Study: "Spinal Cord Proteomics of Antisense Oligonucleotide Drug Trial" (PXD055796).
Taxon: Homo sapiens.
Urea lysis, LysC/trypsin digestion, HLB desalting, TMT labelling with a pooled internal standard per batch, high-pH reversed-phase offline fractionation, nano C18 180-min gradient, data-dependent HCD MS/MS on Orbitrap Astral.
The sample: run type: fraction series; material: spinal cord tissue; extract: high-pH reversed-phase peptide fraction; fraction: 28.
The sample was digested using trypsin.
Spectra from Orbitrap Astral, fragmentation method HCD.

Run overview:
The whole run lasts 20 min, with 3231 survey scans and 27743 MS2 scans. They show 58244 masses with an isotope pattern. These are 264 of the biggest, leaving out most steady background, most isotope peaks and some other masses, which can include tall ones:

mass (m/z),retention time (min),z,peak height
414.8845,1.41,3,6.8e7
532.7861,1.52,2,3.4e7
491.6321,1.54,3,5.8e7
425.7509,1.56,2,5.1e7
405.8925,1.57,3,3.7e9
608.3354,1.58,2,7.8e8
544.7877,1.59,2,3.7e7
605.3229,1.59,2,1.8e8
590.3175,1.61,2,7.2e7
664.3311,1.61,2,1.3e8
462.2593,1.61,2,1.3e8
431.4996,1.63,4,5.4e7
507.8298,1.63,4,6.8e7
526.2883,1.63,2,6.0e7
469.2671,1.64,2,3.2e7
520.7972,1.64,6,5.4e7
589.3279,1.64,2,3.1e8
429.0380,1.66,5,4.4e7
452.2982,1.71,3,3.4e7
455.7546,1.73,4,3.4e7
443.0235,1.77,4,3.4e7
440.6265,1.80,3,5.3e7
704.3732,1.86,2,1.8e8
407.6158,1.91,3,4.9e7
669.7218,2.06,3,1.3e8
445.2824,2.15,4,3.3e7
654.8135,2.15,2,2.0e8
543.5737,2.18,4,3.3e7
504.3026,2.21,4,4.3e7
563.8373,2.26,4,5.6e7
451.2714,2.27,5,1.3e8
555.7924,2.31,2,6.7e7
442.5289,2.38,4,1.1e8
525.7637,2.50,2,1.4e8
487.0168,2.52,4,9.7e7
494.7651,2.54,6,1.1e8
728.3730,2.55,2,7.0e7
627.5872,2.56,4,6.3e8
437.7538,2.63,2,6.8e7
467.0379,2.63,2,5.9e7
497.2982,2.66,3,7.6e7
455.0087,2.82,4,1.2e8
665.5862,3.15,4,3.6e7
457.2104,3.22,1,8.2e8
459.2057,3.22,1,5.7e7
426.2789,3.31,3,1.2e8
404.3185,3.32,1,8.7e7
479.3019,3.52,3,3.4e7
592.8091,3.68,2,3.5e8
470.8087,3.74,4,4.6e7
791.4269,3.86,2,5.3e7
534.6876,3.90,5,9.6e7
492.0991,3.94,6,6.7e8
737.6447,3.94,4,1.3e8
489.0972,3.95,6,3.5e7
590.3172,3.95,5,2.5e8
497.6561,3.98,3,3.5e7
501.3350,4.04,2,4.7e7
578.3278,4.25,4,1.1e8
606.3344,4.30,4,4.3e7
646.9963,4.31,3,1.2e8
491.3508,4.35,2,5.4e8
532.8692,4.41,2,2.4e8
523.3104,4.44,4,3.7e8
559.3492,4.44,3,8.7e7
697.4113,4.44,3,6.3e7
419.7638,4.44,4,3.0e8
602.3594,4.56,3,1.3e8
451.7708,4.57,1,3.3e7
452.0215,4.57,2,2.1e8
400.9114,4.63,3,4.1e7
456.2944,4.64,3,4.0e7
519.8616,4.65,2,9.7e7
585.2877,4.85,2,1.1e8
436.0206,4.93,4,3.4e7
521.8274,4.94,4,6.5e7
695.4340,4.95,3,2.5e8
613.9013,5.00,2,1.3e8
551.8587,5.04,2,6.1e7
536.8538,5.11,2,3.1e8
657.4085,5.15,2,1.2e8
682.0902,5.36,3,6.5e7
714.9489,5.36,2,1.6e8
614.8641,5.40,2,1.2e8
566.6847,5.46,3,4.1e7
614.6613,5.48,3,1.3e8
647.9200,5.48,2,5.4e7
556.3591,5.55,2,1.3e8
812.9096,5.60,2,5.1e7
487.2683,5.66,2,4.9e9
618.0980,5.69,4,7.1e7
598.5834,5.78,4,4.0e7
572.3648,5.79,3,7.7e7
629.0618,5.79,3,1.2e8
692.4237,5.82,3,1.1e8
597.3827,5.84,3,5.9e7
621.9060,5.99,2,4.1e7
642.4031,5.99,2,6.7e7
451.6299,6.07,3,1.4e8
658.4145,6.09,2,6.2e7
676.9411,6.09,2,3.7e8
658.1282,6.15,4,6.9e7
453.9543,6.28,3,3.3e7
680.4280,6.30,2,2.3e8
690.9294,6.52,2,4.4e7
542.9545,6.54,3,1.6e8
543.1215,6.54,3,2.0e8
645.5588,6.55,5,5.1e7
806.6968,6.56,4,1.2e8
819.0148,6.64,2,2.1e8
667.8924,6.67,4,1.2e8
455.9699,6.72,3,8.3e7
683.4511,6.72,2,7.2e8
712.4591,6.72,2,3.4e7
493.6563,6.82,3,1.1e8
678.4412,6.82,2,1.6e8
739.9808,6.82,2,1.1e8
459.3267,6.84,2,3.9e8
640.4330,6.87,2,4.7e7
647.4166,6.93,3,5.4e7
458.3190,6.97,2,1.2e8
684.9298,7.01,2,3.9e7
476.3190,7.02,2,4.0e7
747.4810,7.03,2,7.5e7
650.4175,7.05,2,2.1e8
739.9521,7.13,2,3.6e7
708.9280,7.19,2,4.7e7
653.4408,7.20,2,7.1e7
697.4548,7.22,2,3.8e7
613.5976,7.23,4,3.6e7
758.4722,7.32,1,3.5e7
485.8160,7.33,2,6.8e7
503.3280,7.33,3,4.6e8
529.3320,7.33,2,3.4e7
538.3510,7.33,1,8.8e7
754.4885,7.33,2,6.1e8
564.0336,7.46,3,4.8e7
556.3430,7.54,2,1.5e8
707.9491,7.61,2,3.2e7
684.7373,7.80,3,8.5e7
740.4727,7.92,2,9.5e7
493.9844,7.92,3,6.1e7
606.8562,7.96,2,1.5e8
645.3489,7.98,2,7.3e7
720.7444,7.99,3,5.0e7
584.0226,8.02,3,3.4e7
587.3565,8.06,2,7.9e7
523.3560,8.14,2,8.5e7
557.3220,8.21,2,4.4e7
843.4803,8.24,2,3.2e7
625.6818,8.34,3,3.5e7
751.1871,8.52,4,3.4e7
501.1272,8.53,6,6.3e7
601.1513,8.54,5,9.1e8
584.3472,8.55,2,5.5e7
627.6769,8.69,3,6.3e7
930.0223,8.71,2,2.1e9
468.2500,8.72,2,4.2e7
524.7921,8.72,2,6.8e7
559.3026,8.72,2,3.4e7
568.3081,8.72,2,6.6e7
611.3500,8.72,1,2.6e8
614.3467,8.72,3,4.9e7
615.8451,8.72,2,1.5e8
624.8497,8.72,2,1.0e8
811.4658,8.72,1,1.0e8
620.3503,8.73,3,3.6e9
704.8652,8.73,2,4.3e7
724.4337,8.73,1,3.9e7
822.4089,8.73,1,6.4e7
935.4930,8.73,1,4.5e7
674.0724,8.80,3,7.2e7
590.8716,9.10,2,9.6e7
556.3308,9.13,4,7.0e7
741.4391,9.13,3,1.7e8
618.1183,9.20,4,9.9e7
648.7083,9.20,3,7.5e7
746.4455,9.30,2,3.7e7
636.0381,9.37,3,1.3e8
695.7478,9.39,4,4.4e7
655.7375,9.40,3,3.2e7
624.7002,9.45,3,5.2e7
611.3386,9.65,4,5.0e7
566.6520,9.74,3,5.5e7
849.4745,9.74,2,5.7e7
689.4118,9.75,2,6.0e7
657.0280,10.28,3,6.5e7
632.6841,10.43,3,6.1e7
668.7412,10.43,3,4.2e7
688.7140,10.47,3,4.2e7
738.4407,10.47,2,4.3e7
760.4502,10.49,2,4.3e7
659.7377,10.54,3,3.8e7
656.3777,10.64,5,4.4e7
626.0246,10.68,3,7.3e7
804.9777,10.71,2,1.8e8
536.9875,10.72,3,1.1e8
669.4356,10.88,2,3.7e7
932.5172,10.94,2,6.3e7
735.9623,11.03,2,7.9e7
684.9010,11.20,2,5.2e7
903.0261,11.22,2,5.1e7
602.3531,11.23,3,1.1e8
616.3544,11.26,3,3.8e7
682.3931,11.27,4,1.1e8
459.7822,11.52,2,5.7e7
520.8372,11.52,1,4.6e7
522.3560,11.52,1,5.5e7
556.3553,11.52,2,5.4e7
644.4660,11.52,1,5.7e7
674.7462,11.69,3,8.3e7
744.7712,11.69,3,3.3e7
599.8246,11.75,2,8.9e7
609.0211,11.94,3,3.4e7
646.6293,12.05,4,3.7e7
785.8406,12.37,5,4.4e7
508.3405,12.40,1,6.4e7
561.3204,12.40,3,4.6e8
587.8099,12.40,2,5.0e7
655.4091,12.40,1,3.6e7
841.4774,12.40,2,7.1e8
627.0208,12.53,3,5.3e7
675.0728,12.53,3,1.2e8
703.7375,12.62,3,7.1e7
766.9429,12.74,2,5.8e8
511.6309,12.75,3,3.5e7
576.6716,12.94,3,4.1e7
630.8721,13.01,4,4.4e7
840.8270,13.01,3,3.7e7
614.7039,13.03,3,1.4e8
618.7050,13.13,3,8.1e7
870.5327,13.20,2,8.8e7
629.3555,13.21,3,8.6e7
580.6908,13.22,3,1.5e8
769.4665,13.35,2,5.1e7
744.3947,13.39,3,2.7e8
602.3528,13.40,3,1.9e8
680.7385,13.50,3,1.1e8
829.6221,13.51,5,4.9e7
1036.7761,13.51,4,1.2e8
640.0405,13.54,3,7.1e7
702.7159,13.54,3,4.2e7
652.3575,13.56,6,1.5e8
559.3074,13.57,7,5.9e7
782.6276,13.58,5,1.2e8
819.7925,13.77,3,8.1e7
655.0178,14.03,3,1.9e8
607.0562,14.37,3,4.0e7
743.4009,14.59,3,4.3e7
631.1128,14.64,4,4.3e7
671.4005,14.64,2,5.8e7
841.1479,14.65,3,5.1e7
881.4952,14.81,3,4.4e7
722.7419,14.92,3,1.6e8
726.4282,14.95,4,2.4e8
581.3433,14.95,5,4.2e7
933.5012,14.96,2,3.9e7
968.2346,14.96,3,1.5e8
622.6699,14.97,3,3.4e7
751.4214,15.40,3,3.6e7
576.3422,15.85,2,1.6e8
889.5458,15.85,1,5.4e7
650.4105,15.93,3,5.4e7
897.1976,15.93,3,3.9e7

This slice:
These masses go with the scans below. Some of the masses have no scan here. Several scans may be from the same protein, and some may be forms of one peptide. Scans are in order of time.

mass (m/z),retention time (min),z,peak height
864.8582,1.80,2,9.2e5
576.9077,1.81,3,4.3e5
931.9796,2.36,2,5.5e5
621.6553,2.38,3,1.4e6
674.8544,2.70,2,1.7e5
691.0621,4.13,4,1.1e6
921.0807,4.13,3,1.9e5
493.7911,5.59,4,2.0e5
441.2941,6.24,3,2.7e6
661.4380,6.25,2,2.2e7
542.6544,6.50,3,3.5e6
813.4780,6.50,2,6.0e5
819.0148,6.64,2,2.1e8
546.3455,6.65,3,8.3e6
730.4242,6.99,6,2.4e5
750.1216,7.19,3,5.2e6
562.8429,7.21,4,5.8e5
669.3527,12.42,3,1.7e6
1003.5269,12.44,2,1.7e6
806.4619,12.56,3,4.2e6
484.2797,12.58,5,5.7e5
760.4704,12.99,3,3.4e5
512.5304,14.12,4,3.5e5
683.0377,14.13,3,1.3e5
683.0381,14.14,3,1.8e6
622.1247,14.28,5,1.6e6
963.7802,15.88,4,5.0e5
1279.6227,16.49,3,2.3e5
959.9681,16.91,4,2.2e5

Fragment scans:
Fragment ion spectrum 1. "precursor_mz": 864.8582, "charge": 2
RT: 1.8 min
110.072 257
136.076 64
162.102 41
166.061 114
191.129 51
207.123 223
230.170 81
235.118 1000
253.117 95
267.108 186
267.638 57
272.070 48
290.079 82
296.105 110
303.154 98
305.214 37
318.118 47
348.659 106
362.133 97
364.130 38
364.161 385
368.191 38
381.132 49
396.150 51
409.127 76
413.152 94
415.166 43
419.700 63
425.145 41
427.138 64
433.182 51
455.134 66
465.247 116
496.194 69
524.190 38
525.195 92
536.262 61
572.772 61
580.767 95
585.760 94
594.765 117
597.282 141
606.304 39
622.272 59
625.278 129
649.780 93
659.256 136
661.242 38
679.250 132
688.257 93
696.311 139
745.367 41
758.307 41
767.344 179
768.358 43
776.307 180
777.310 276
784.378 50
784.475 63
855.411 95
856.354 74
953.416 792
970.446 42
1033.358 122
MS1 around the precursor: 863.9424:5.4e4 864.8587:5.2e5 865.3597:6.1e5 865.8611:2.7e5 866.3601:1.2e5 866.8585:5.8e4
Peak labels: 110.072 imm H; 136.076 imm Y; 253.117 y2; 305.214 tag ion; 364.161 PHE internal; 409.127 HEC(+57.02)-H2O internal; 413.152 y3; 427.138 HEC(+57.02) internal; 465.247 b1; 524.190 y4-H2O; 597.282 a2; 625.278 b2; 649.780 b9-H2O++; 661.242 y5-H2O; 679.250 y5; 696.311 b3; 758.307 y6-H2O; 767.344 b4; 776.307 y6; 856.354 precursor-NH3++; 953.416 b6
Shortlist:
- (+304.21)-C(+57.02)C(+57.02)AAADPHEC(+57.02)YA | 0.99

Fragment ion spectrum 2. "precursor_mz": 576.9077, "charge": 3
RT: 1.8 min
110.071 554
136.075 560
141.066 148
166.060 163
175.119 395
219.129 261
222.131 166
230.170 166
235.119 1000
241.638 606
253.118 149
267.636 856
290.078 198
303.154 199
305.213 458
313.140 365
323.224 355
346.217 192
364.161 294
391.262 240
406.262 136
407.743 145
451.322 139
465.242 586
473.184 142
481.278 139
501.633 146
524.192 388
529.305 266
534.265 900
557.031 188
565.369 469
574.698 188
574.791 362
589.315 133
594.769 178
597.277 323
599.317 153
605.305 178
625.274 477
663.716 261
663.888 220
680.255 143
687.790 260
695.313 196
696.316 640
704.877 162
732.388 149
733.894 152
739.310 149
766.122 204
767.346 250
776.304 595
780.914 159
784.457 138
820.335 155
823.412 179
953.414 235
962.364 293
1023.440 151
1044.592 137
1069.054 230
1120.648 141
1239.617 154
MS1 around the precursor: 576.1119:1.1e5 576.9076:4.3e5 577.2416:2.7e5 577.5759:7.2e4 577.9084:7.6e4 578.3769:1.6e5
The same neutral mass as scan 1, at another charge and at about the same time. The peaks in common include scan 1's b1, b2, b3, b4, b6, y2 and y6.
Peak labels: 110.071 imm H; 136.075 imm Y; 253.118 y2; 305.213 tag ion; 364.161 PHE internal; 465.242 b1; 524.192 PHEC(+57.02) internal; 597.277 a2; 625.274 b2; 696.316 b3; 767.346 b4; 776.304 y6; 820.335 b11++; 953.414 b6; 962.364 y8
Shortlist:
- (+304.21)-C(+57.02)C(+57.02)AAADPHEC(+57.02)YA | 0.99

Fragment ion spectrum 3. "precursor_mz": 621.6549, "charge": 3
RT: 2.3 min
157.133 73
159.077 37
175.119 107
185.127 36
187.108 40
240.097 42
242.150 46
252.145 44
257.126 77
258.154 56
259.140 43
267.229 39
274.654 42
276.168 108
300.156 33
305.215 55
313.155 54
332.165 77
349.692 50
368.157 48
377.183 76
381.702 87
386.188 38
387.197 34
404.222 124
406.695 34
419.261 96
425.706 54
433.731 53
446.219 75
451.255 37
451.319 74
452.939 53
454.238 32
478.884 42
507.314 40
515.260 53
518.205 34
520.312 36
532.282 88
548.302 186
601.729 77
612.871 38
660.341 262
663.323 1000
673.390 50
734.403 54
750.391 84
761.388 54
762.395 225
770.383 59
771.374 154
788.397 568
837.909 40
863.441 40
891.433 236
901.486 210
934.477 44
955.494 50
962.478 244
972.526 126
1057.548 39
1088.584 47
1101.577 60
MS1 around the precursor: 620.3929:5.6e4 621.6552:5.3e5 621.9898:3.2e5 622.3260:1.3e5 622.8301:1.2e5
Peak labels: 157.133 AL-CO internal; 175.119 y1; 185.127 AL internal; 242.150 LQ internal; 257.126 QQ internal; 258.154 y2-H2O; 259.140 y2-NH3; 276.168 y2; 300.156 VEA internal; 305.215 tag ion; 386.188 y6-NH3++; 387.197 y3-NH3; 404.222 y3; 419.261 b1; 451.255 y7++; 515.260 y4-NH3; 520.312 a2; 532.282 y4; 548.302 b2; 660.341 y5; 663.323 b3; 734.403 a4; 762.395 b4; 770.383 y6-H2O; 771.374 y6-NH3; 788.397 y6; 863.441 a5; 891.433 b5; 901.486 y7; 934.477 a6; 955.494 y8-NH3; 962.478 b6; 972.526 y8; 1057.548 b7-H2O; 1101.577 y9
Shortlist:
- (+304.21)-NEDVEALQQQQTR | 0.99

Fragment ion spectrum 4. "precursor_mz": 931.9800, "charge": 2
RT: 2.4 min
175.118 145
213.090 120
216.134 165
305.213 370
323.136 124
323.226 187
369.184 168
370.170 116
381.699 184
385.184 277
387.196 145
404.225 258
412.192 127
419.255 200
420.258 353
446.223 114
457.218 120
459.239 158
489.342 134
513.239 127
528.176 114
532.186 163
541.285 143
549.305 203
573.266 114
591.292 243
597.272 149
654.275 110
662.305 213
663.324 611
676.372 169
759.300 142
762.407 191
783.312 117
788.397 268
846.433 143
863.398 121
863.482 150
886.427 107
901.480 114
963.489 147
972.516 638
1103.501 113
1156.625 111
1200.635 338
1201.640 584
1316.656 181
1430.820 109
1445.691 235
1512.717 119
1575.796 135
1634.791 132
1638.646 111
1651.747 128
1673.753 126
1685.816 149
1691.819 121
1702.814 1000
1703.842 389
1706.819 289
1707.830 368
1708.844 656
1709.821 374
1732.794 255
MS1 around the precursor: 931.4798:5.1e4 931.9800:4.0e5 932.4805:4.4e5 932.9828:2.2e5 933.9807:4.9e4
The same neutral mass as scan 3, in a different charge state and at about the same time. Recurring here: that scan's b1, b3, y1, y3, y6, y7 and y8.
Peak labels: 175.118 y1; 305.213 tag ion; 385.184 QQQ internal; 387.196 y3-NH3; 404.225 y3; 419.255 b1; 513.239 QQQQ internal; 663.324 b3; 788.397 y6; 901.480 y7; 972.516 y8; 1200.635 y10
Shortlist:
- (+304.21)-NEDVEALQQQQTR | 0.99

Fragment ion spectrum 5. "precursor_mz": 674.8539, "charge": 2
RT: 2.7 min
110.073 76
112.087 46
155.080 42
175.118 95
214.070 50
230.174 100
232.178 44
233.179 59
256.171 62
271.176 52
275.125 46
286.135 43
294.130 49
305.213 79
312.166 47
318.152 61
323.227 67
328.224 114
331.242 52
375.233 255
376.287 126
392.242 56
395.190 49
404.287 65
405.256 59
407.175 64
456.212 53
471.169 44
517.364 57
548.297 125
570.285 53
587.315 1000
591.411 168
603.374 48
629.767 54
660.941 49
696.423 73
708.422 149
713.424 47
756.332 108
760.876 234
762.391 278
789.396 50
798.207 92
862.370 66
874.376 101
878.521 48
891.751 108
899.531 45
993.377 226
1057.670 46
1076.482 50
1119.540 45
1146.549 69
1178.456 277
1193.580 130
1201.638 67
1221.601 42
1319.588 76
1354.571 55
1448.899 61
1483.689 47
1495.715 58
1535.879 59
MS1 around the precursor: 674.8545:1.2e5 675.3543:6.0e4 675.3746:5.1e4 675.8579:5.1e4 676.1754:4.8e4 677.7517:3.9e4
Peak labels: 112.087 imm R-NH3; 175.118 y1; 271.176 y2-NH3; 305.213 tag ion; 375.233 y3; 548.297 b2; 570.285 y5-NH3; 587.315 y5; 762.391 b4
Shortlist:
- (+304.21)-ENVDPDSLR | 0.98

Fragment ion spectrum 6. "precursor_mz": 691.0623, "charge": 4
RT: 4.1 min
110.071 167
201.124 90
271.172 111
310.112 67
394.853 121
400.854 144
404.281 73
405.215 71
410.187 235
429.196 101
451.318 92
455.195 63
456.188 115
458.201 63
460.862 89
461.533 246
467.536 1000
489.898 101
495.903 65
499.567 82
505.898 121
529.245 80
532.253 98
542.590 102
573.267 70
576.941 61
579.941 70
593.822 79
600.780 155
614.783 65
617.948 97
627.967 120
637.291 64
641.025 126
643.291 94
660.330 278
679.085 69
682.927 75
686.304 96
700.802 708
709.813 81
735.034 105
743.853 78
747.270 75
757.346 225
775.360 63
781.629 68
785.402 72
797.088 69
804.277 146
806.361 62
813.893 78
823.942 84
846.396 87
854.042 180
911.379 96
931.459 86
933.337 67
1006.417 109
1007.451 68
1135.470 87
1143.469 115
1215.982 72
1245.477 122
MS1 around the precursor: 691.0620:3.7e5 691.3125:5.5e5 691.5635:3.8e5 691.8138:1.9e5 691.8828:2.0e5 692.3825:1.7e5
Peak labels: 110.071 imm H; 271.172 b2++; 310.112 HGD internal; 404.281 b1; 410.187 b7+++; 429.196 b8+++; 458.201 ADDR internal; 467.536 b9+++; 614.783 b7++; 643.291 b8++; 660.330 y6; 700.802 b9++; 757.346 b10++; 775.360 y7; 813.893 b11++; 846.396 y8; 931.459 b5; 1006.417 y9; 1135.470 y10
Shortlist:
- (+304.21)-VHTEC(+57.02)C(+57.02)HGDLLEC(+57.02)ADDRADLA | 0.99

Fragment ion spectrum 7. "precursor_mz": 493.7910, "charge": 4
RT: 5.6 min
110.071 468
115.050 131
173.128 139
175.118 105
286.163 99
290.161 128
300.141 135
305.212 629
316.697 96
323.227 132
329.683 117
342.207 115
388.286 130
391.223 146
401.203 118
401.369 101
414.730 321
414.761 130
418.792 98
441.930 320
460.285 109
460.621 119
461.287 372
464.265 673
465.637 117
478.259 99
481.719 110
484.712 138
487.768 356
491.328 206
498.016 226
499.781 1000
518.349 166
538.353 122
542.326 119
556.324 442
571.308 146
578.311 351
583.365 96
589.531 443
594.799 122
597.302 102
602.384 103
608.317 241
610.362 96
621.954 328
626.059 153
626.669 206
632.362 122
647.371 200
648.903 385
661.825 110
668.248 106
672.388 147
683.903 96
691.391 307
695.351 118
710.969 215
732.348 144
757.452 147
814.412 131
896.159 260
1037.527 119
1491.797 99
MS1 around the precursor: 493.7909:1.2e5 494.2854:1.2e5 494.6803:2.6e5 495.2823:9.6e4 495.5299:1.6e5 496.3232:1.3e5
Peak labels: no ion series assigned
Shortlist: unknown

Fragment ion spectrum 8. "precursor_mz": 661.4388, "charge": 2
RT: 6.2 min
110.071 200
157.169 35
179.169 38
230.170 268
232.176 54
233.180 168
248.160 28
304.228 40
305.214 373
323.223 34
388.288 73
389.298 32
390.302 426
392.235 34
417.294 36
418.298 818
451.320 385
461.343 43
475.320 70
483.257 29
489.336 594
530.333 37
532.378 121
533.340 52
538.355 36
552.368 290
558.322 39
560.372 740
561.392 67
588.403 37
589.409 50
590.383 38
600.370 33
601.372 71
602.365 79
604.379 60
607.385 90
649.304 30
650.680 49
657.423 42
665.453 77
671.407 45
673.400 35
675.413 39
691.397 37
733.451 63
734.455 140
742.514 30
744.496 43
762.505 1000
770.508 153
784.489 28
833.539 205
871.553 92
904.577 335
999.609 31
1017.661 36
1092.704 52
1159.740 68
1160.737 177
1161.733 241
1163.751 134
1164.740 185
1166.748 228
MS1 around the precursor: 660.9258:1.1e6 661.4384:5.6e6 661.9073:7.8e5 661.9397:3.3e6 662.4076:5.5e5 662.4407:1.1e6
Peak labels: 305.214 tag ion; 390.302 a1; 418.298 b1; 451.320 y1; 461.343 a2; 489.336 b2; 532.378 a3; 552.368 y2; 560.372 b3; 657.423 b4; 665.453 y3; 742.514 a5; 744.496 y4-H2O; 762.505 y4; 770.508 b5; 833.539 y5; 871.553 b6; 904.577 y6
Shortlist:
- (+304.21)-IAAPLTK(+304.21) | 0.85
- (+304.21)-LAAPLTK(+304.21) | 0.10
I/L variants: identical fragment masses.

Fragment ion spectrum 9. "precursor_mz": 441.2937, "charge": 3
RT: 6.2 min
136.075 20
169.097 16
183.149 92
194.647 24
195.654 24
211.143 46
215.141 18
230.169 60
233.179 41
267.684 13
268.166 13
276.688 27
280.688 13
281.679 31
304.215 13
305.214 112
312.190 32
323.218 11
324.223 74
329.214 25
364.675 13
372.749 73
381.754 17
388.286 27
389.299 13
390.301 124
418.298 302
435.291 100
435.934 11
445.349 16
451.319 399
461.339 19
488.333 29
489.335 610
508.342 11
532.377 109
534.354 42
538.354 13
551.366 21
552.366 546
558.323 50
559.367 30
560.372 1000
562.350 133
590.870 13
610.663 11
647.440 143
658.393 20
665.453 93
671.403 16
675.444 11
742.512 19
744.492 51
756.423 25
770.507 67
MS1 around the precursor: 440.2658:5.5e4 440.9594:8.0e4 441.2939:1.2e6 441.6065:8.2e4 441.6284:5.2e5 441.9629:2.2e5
Same neutral mass as scan 8, in a different charge state and at about the same time. Recurring here: that scan's b1, b2, b3, b5, y1, y2 and y3.
Peak labels: 169.097 AP internal; 183.149 PL-CO internal; 211.143 PL internal; 267.684 y2-H2O++; 276.688 y2++; 305.214 tag ion; 312.190 PLT internal; 324.223 y3-H2O++; 372.749 y4-H2O++; 381.754 y4++; 390.301 a1; 418.298 b1; 435.291 precursor-H2O+++; 451.319 y1; 461.339 a2; 489.335 b2; 532.377 a3; 534.354 y2-H2O; 552.366 y2; 560.372 b3; 647.440 y3-H2O; 665.453 y3; 742.512 a5; 744.492 y4-H2O; 770.507 b5
Shortlist:
- (+304.21)-IAAPLTK(+304.21) | 0.85
- (+304.21)-LAAPLTK(+304.21) | 0.10
I/L variants: identical fragment masses.

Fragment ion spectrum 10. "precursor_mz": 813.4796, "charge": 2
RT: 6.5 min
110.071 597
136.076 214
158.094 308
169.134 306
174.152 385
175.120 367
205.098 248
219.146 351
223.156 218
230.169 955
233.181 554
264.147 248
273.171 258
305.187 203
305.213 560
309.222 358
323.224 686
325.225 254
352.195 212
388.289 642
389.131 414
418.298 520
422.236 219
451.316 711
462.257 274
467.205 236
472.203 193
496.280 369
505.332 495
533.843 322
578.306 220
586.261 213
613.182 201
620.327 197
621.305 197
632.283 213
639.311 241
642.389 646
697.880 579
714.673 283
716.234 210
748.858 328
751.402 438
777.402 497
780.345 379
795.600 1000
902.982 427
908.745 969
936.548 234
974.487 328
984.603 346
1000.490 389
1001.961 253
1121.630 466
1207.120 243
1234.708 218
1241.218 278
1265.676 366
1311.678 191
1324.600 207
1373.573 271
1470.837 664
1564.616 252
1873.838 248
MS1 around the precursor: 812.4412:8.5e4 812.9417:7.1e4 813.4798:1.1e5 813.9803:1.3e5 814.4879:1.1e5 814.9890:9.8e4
Peak labels: 110.071 imm H; 305.213 tag ion; 451.316 y1; 505.332 b2; 642.389 b3; 1121.630 y7; 1234.708 y8
Shortlist:
- (+304.21)-SLHTLFGDK(+304.21) | 0.90

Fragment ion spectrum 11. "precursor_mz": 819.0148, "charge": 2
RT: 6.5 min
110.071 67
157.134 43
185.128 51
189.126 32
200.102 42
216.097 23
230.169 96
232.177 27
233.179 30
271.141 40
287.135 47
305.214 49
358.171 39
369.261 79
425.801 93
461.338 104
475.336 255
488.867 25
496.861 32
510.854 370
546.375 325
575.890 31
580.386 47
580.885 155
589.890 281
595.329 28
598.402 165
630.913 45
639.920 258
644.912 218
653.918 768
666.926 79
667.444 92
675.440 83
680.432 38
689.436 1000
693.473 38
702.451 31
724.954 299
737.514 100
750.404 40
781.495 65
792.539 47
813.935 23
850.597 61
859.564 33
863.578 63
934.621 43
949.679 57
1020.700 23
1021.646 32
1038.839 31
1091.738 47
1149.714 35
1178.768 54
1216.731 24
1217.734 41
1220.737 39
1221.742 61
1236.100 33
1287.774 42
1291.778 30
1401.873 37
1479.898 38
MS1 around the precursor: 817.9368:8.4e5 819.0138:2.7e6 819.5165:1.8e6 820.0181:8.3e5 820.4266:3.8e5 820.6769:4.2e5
Peak labels: 157.134 AL-CO internal; 185.128 AL internal; 189.126 y2; 200.102 QA internal; 216.097 SQ internal; 271.141 QAA internal; 287.135 ASQ internal; 305.214 tag ion; 358.171 AASQ internal; 546.375 b5++; 580.885 b6-H2O++; 589.890 b6++; 644.912 b7-H2O++; 653.918 b7++; 680.432 b8-H2O++; 689.436 b8++; 724.954 b9++; 737.514 b1; 781.495 b10++; 850.597 b2; 1020.700 b4; 1091.738 b5; 1178.768 b6
Shortlist:
- (+304.21)-K(+304.21)LVAASQAALG | 0.99

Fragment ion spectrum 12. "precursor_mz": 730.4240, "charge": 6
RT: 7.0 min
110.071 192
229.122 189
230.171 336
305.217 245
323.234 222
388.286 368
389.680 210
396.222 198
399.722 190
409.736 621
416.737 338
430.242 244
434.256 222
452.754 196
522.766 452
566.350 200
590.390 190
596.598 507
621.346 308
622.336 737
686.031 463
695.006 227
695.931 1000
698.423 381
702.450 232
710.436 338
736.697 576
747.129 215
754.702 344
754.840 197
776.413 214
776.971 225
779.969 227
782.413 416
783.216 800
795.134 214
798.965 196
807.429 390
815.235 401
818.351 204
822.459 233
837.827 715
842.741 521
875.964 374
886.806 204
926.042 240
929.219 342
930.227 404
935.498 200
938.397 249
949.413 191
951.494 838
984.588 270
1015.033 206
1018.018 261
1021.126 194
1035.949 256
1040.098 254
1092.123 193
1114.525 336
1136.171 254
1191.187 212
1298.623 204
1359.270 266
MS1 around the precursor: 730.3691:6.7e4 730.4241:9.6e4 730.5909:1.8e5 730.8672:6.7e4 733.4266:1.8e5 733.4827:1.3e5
Peak labels: 305.217 tag ion; 622.336 b3; 695.931 y10++; 837.827 y18+++; 951.494 b6; 1021.126 y13++
Shortlist:
- (+304.21)-TSEITDPAQVSK(+304.21)PTQGSAFK(+304.21)PPVPPRPQAK(+304.21) picked at isotope +1 | 0.55

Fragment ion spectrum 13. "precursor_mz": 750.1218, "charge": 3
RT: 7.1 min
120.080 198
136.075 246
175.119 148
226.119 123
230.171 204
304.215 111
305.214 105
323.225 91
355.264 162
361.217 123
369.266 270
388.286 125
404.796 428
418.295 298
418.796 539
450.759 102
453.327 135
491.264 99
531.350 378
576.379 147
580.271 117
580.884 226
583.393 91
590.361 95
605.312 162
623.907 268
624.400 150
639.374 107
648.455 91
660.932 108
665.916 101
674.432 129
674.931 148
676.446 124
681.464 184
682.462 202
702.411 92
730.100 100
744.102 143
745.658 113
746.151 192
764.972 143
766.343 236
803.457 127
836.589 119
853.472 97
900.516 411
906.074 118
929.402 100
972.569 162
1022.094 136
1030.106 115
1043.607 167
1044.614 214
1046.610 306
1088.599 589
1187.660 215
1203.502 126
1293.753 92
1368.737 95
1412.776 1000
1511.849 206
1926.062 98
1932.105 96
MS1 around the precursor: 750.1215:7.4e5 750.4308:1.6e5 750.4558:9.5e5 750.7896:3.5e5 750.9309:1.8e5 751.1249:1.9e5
Peak labels: 175.119 y1; 226.119 PQ internal; 305.214 tag ion; 361.217 y3; 369.266 b1++; 418.796 b2++; 450.759 y8++; 531.350 b4++; 580.884 b5++; 624.400 b6++; 639.374 PTLVEV internal; 665.916 b7-H2O++; 674.931 b7++; 702.411 y6; 764.972 b9-H2O++; 803.457 y7; 836.589 b2; 900.516 y8; 1088.599 y10; 1187.660 y11; 1412.776 y13; 1511.849 y14
Shortlist:
- (+304.21)-K(+304.21)VPQVSTPTLVEVSR | 0.99

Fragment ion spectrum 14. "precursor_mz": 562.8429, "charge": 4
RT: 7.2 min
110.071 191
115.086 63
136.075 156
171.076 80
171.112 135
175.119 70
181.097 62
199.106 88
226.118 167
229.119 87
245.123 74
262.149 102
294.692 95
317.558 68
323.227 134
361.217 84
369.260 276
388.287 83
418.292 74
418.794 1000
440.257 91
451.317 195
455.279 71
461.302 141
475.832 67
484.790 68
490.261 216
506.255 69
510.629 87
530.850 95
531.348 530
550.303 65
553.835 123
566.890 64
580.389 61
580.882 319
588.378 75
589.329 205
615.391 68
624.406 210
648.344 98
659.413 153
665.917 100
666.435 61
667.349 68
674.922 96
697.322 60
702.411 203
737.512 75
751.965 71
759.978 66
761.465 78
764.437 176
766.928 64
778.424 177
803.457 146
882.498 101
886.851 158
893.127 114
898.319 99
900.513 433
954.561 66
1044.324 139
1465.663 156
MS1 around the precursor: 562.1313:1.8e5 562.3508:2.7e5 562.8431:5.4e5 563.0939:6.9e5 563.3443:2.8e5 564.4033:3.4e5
The same neutral mass as scan 13, in a different charge state and at about the same time. The peaks in common include scan 13's b4++, b5++, b7++, y1, y3, y6, y7 and y8.
Peak labels: 171.112 TP-CO internal; 175.119 y1; 181.097 TP-H2O internal; 199.106 TP internal; 226.118 PQ internal; 229.119 VE internal; 245.123 y2-NH3; 262.149 y2; 361.217 y3; 369.260 b1++; 418.794 b2++; 490.261 y4; 531.348 b4++; 580.882 b5++; 589.329 y5; 615.391 b6-H2O++; 665.917 b7-H2O++; 674.922 b7++; 702.411 y6; 737.512 b1; 803.457 y7; 882.498 y8-H2O; 900.513 y8
Shortlist:
- (+304.21)-K(+304.21)VPQVSTPTLVEVSR | 0.99

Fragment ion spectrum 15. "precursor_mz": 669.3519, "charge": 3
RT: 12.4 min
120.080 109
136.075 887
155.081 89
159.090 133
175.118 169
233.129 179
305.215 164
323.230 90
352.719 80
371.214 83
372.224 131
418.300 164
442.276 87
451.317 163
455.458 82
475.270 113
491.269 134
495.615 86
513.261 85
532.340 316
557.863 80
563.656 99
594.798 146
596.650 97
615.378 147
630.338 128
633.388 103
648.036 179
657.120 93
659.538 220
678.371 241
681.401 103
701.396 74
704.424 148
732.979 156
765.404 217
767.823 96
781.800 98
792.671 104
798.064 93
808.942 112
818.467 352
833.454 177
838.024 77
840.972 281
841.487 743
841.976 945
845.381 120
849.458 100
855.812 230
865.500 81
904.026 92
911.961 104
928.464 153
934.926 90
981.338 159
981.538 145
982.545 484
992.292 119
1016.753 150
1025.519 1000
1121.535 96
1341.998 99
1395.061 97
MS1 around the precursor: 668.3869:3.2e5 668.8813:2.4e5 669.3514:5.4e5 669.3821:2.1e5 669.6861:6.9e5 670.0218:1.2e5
Peak labels: 120.080 imm F; 136.075 imm Y; 159.090 imm W; 175.118 y1; 305.215 tag ion; 418.300 b1; 513.261 y8++; 532.340 b2; 594.798 y9++; 615.378 b3-H2O; 633.388 b3; 678.371 y5; 704.424 b4; 765.404 y6; 818.467 b6; 928.464 y7; 981.538 b7; 1025.519 y8
Shortlist:
- (+304.21)-LNTAGGYPYSFWIGR | 0.99

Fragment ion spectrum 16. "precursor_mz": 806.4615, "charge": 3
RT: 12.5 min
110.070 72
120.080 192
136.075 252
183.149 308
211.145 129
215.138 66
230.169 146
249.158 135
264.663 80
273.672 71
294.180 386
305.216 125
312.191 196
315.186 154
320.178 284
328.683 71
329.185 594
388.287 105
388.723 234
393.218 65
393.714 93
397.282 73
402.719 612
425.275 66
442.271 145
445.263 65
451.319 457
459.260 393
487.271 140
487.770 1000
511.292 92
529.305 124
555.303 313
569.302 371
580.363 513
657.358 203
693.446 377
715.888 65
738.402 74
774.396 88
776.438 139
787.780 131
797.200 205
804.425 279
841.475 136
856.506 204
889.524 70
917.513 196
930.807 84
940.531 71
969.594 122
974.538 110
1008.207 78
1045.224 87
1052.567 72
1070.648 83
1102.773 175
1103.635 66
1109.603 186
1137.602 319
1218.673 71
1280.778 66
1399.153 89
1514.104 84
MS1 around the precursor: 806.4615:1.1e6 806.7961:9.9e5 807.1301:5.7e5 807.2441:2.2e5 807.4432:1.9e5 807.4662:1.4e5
Peak labels: 110.070 imm H; 120.080 imm F; 136.075 imm Y; 183.149 PI-CO internal; 211.145 PI internal; 215.138 IT internal; 294.180 PIT-H2O internal; 305.216 tag ion; 312.191 PIT internal; 320.178 b3-H2O++; 329.185 b3++; 393.714 b4-H2O++; 402.719 b4++; 425.275 PITL internal; 442.271 b1; 451.319 y1; 459.260 b5++; 487.770 b6++; 511.292 b2-H2O; 529.305 b2; 569.302 b7++; 580.363 y2; 657.358 b3; 693.446 y3; 715.888 b10-H2O++; 776.438 a4; 804.425 b4; 856.506 y4; 889.524 a5; 917.513 b5; 969.594 y5; 974.538 b6; 1070.648 y6; 1109.603 a7; 1137.602 b7; 1280.778 y8
Shortlist:
- (+304.21)-HSQFIGYPITLYLEK(+304.21) | 0.55
- (+304.21)-HSQFLGYPITLYLEK(+304.21) | 0.45
I/L variants: identical fragment masses.

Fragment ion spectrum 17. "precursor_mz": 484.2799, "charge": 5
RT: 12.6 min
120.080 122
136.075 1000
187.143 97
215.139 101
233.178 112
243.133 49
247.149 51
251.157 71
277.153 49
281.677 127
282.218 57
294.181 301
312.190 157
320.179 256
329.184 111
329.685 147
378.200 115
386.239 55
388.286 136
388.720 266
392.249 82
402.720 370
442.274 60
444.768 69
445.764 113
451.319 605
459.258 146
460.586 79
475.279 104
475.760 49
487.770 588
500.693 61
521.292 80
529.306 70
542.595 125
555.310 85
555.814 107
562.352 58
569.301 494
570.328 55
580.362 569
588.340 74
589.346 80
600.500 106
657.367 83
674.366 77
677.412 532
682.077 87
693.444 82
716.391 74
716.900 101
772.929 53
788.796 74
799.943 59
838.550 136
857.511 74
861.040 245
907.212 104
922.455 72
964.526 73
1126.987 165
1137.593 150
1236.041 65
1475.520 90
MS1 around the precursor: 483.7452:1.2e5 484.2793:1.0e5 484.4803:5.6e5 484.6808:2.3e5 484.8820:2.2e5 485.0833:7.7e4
Peak labels: 120.080 imm F; 136.075 imm Y; 187.143 IT-CO internal; 215.139 IT internal; 243.133 LE internal; 277.153 LY internal; 281.677 y2-H2O++; 294.181 PIT-H2O internal; 312.190 PIT internal; 320.179 b3-H2O++; 329.184 b3++; 378.200 TLY internal; 402.720 b4++; 442.274 b1; 451.319 y1; 459.258 b5++; 487.770 b6++; 529.306 b2; 562.352 y2-H2O; 569.301 b7++; 580.362 y2; 588.340 PITLY internal; 657.367 b3; 674.366 b9++; 693.444 y3; 716.391 b10-NH3++; 772.929 b11-NH3++; 1137.593 b7
Shortlist:
- (+304.21)-HSQFIGYPITLYLEK(+304.21) | 0.55
- (+304.21)-HSQFLGYPITLYLEK(+304.21) | 0.45
I/L variants: identical fragment masses.

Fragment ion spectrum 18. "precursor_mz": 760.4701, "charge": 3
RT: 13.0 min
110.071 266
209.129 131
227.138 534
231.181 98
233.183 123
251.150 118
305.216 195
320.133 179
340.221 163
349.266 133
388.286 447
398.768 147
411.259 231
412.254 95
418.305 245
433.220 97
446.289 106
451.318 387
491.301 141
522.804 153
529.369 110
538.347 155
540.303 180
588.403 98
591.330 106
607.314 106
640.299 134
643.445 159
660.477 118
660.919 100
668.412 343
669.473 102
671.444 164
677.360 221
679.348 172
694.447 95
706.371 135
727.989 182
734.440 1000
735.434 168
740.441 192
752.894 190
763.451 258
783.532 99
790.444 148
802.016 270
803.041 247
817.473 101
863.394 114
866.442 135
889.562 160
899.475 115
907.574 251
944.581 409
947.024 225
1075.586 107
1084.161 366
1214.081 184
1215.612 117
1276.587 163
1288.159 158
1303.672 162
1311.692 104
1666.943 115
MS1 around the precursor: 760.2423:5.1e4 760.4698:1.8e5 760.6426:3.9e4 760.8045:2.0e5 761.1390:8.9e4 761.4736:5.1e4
Peak labels: 110.071 imm H; 209.129 b2-H2O; 227.138 b2; 305.216 tag ion; 340.221 b3; 411.259 b4; 451.318 y1; 540.303 b5; 643.445 LK(+304.21)P internal; 668.412 b9++; 677.360 b6; 734.440 y4; 790.444 b7; 802.016 y9++; 944.581 y6
Shortlist:
- (+42.01)-ALLAEHLLK(+304.21)PLPADK(+304.21) | 0.99

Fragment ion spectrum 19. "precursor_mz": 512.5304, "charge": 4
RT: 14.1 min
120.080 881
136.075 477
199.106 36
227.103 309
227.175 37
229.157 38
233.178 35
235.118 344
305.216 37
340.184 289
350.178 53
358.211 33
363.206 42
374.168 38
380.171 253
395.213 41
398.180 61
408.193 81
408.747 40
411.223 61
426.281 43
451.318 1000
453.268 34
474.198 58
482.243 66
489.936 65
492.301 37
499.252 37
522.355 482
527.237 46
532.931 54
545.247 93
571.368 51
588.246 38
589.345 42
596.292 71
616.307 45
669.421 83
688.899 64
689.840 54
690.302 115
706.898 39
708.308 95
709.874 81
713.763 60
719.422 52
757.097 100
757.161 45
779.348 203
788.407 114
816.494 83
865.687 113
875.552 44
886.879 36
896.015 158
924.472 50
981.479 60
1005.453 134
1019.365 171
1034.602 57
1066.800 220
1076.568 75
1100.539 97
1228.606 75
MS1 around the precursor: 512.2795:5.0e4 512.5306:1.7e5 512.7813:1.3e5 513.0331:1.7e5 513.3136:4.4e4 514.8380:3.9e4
Peak labels: 120.080 imm F; 136.075 imm Y; 199.106 PE-CO internal; 227.103 PE internal; 227.175 LL internal; 235.118 b2; 340.184 PEL internal; 380.171 b3-H2O; 398.180 b3; 408.193 PYF internal; 408.747 y4++; 411.223 APEL internal; 451.318 y1; 453.268 PELL internal; 474.198 YFY internal; 522.355 y2; 527.237 b4-H2O; 545.247 b4; 616.307 b10++; 669.421 y3; 689.840 b11++; 690.302 b5-H2O; 708.308 b5; 779.348 b6; 816.494 y4; 1005.453 b8
Shortlist:
- HPYFYAPELLFFAK(+304.21) | 0.99

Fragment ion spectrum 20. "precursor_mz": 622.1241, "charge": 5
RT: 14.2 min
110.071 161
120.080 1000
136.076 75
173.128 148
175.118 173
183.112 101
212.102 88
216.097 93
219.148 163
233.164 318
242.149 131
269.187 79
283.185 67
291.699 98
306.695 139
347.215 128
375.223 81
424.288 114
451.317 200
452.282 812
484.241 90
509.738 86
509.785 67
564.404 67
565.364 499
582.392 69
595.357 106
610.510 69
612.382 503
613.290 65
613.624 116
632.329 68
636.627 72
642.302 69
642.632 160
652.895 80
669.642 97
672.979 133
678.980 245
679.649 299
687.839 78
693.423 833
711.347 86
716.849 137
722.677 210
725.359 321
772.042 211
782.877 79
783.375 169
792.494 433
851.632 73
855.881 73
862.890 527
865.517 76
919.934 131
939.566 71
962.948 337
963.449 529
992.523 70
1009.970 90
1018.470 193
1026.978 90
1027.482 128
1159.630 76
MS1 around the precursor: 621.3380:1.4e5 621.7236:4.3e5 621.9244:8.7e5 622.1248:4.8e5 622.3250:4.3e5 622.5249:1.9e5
Peak labels: 110.071 imm H; 120.080 imm F; 175.118 y1; 212.102 PN internal; 216.097 QS internal; 242.149 IQ internal; 306.695 y5++; 375.223 y6++; 424.288 a1; 452.282 b1; 565.364 b2; 595.357 y5-NH3; 612.382 y5; 613.290 y15+++; 613.624 y15+++ isotope; 632.329 y10++; 642.302 y16+++; 642.632 y16+++ isotope; 687.839 y11-H2O++; 693.423 b3; 716.849 y12-NH3++; 722.677 y18+++; 725.359 y12++; 782.877 y13++; 783.375 y13++ isotope; 792.494 b4; 862.890 y14++; 939.566 b5; 962.948 y16++; 963.449 y16++ isotope; 992.523 y8; 1018.470 y17-NH3++; 1026.978 y17++; 1027.482 y17++ isotope
Shortlist:
- (+304.21)-FIQVFLQSIC(+57.02)DGERDENHPNLIR picked at isotope +2 | 0.99

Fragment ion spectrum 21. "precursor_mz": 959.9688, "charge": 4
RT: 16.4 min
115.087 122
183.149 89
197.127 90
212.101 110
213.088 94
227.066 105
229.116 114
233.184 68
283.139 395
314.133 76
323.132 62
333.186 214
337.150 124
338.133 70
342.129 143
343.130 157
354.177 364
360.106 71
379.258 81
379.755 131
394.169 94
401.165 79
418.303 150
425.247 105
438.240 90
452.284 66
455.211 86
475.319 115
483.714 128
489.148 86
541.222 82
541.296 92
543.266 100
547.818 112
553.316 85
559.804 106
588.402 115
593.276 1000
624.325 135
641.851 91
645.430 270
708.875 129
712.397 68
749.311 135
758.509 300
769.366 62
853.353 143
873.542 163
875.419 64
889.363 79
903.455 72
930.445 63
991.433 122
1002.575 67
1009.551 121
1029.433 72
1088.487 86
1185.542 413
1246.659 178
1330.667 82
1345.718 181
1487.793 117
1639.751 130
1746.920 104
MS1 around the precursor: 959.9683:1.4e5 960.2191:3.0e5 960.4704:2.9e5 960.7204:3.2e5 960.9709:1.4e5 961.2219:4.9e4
Peak labels: 197.127 VP internal; 212.101 PN internal; 213.088 PD internal; 229.116 ID internal; 283.139 PNA internal; 333.186 y3; 338.133 y6-NH3++; 342.129 PDE internal; 354.177 PNAA internal; 360.106 DED internal; 401.165 AAEE internal; 418.303 b1; 455.211 PDEI internal; 475.319 b2; 489.148 DEDE internal; 588.402 b3; 593.276 y11++; 645.430 b4; 749.311 y7; 758.509 b5; 873.542 b6; 991.433 y9; 1002.575 b7; 1088.487 y10; 1185.542 y11; 1246.659 b9; 1345.718 b10; 1487.793 b12; 1639.751 y15
Shortlist:
- (+304.21)-LGLGIDEDEVAAEEPNAAVPDEIPPLEGDEDASR | 0.90

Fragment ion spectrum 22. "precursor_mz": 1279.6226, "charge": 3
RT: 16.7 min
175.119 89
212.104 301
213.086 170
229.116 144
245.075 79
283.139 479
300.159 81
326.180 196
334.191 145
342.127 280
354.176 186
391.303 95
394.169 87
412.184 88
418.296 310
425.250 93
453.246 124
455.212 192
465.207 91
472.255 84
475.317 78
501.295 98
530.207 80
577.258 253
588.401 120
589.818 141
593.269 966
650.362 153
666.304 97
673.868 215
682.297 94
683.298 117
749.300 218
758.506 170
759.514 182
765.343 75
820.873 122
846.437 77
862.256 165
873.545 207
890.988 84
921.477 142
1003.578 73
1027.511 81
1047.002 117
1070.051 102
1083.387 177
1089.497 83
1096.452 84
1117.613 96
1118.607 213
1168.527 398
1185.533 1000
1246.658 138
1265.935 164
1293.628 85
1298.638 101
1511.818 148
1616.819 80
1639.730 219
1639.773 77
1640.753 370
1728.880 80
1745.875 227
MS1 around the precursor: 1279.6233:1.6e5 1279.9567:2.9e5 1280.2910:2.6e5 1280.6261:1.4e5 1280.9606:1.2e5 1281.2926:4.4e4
The same neutral mass as scan 21, at another charge and at about the same time. Recurring here: that scan's b3, b5, b6, b9, y7, y11, y11++ and y15.
Peak labels: 175.119 y1; 212.104 PN internal; 213.086 PD internal; 229.116 ID internal; 245.075 DE internal; 283.139 PNA internal; 342.127 PDE internal; 354.176 PNAA internal; 412.184 EPNA internal; 418.296 b1; 453.246 PNAAV internal; 455.212 PDEI internal; 475.317 b2; 577.258 y5; 588.401 b3; 593.269 y11++; 749.300 y7; 758.506 b5; 873.545 b6; 1117.613 b8; 1168.527 y11-NH3; 1185.533 y11; 1246.658 b9; 1298.638 y12; 1616.819 b13; 1639.730 y15; 1745.875 b14
Shortlist:
- (+304.21)-LGLGIDEDEVAAEEPNAAVPDEIPPLEGDEDASR | 0.90

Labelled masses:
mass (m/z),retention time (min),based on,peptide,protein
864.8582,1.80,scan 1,(+304.21)-C(+57.02)C(+57.02)AAADPHEC(+57.02)YA,ALB
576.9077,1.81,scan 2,(+304.21)-C(+57.02)C(+57.02)AAADPHEC(+57.02)YA,ALB
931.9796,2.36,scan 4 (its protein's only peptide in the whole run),(+304.21)-NEDVEALQQQQTR,RILPL1 (rests on one peptide)
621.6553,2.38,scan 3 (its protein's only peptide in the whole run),(+304.21)-NEDVEALQQQQTR,RILPL1 (rests on one peptide)
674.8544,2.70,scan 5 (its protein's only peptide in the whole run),(+304.21)-ENVDPDSLR,SLFN11 (rests on one peptide)
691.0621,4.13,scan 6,(+304.21)-VHTEC(+57.02)C(+57.02)HGDLLEC(+57.02)ADDRADLA,ALB
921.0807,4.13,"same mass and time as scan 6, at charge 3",(+304.21)-VHTEC(+57.02)C(+57.02)HGDLLEC(+57.02)ADDRADLA,ALB
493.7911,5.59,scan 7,unlabelled,-
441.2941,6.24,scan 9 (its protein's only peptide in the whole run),(+304.21)-IAAPLTK(+304.21),FLOT2 (or a close relative) (rests on one peptide)
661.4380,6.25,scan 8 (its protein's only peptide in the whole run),(+304.21)-IAAPLTK(+304.21),FLOT2 (or a close relative) (rests on one peptide)
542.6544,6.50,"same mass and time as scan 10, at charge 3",(+304.21)-SLHTLFGDK(+304.21),ALB
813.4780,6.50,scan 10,(+304.21)-SLHTLFGDK(+304.21),ALB
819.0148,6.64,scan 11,(+304.21)-K(+304.21)LVAASQAALG,ALB
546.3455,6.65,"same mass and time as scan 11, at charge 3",(+304.21)-K(+304.21)LVAASQAALG,ALB
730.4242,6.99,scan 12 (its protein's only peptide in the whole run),(+304.21)-TSEITDPAQVSK(+304.21)PTQGSAFK(+304.21)PPVPPRPQAK(+304.21) picked at isotope +1 (uncertain),"PDZD8, if the peptide is right (rests on one peptide)"
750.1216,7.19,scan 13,(+304.21)-K(+304.21)VPQVSTPTLVEVSR,ALB
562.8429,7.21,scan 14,(+304.21)-K(+304.21)VPQVSTPTLVEVSR,ALB
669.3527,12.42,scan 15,(+304.21)-LNTAGGYPYSFWIGR,CNTNAP1
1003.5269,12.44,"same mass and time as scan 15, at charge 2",(+304.21)-LNTAGGYPYSFWIGR,CNTNAP1
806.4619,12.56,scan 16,(+304.21)-HSQFIGYPITLYLEK(+304.21) (I or L uncertain),HSP90AB1 (or a close relative)
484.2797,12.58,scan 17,(+304.21)-HSQFIGYPITLYLEK(+304.21) (I or L uncertain),HSP90AB1 (or a close relative)
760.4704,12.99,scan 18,(+42.01)-ALLAEHLLK(+304.21)PLPADK(+304.21),GLTP
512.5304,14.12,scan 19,HPYFYAPELLFFAK(+304.21),ALB
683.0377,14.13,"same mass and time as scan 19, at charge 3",HPYFYAPELLFFAK(+304.21),ALB
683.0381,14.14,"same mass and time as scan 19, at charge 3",HPYFYAPELLFFAK(+304.21),ALB
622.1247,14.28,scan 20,(+304.21)-FIQVFLQSIC(+57.02)DGERDENHPNLIR picked at isotope +2,GLTP
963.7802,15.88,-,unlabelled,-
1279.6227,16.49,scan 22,(+304.21)-LGLGIDEDEVAAEEPNAAVPDEIPPLEGDEDASR,HSP90AB1
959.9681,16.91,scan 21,(+304.21)-LGLGIDEDEVAAEEPNAAVPDEIPPLEGDEDASR,HSP90AB1

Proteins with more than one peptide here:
- Scans 1, 2, 6, 10, 11, 13, 14 and 19: 6 peptides of Albumin (ALB, P02768). These scans cover residues 89-97, 170-183, 265-285, 384-395, 438-452 and 598-608 of its 609 residues.
- Scans 16, 17, 21 and 22: 2 peptides of Heat shock protein HSP 90-beta (HSP90AB1, P08238). These scans cover residues 205-219 and 686-719 of its 724 residues. 1 of the peptides could also come from a close relative.
- Scans 18 and 20: 2 peptides of Glycolipid transfer protein (GLTP, Q9NZD2). These scans cover residues 2-16 and 103-125 of its 209 residues.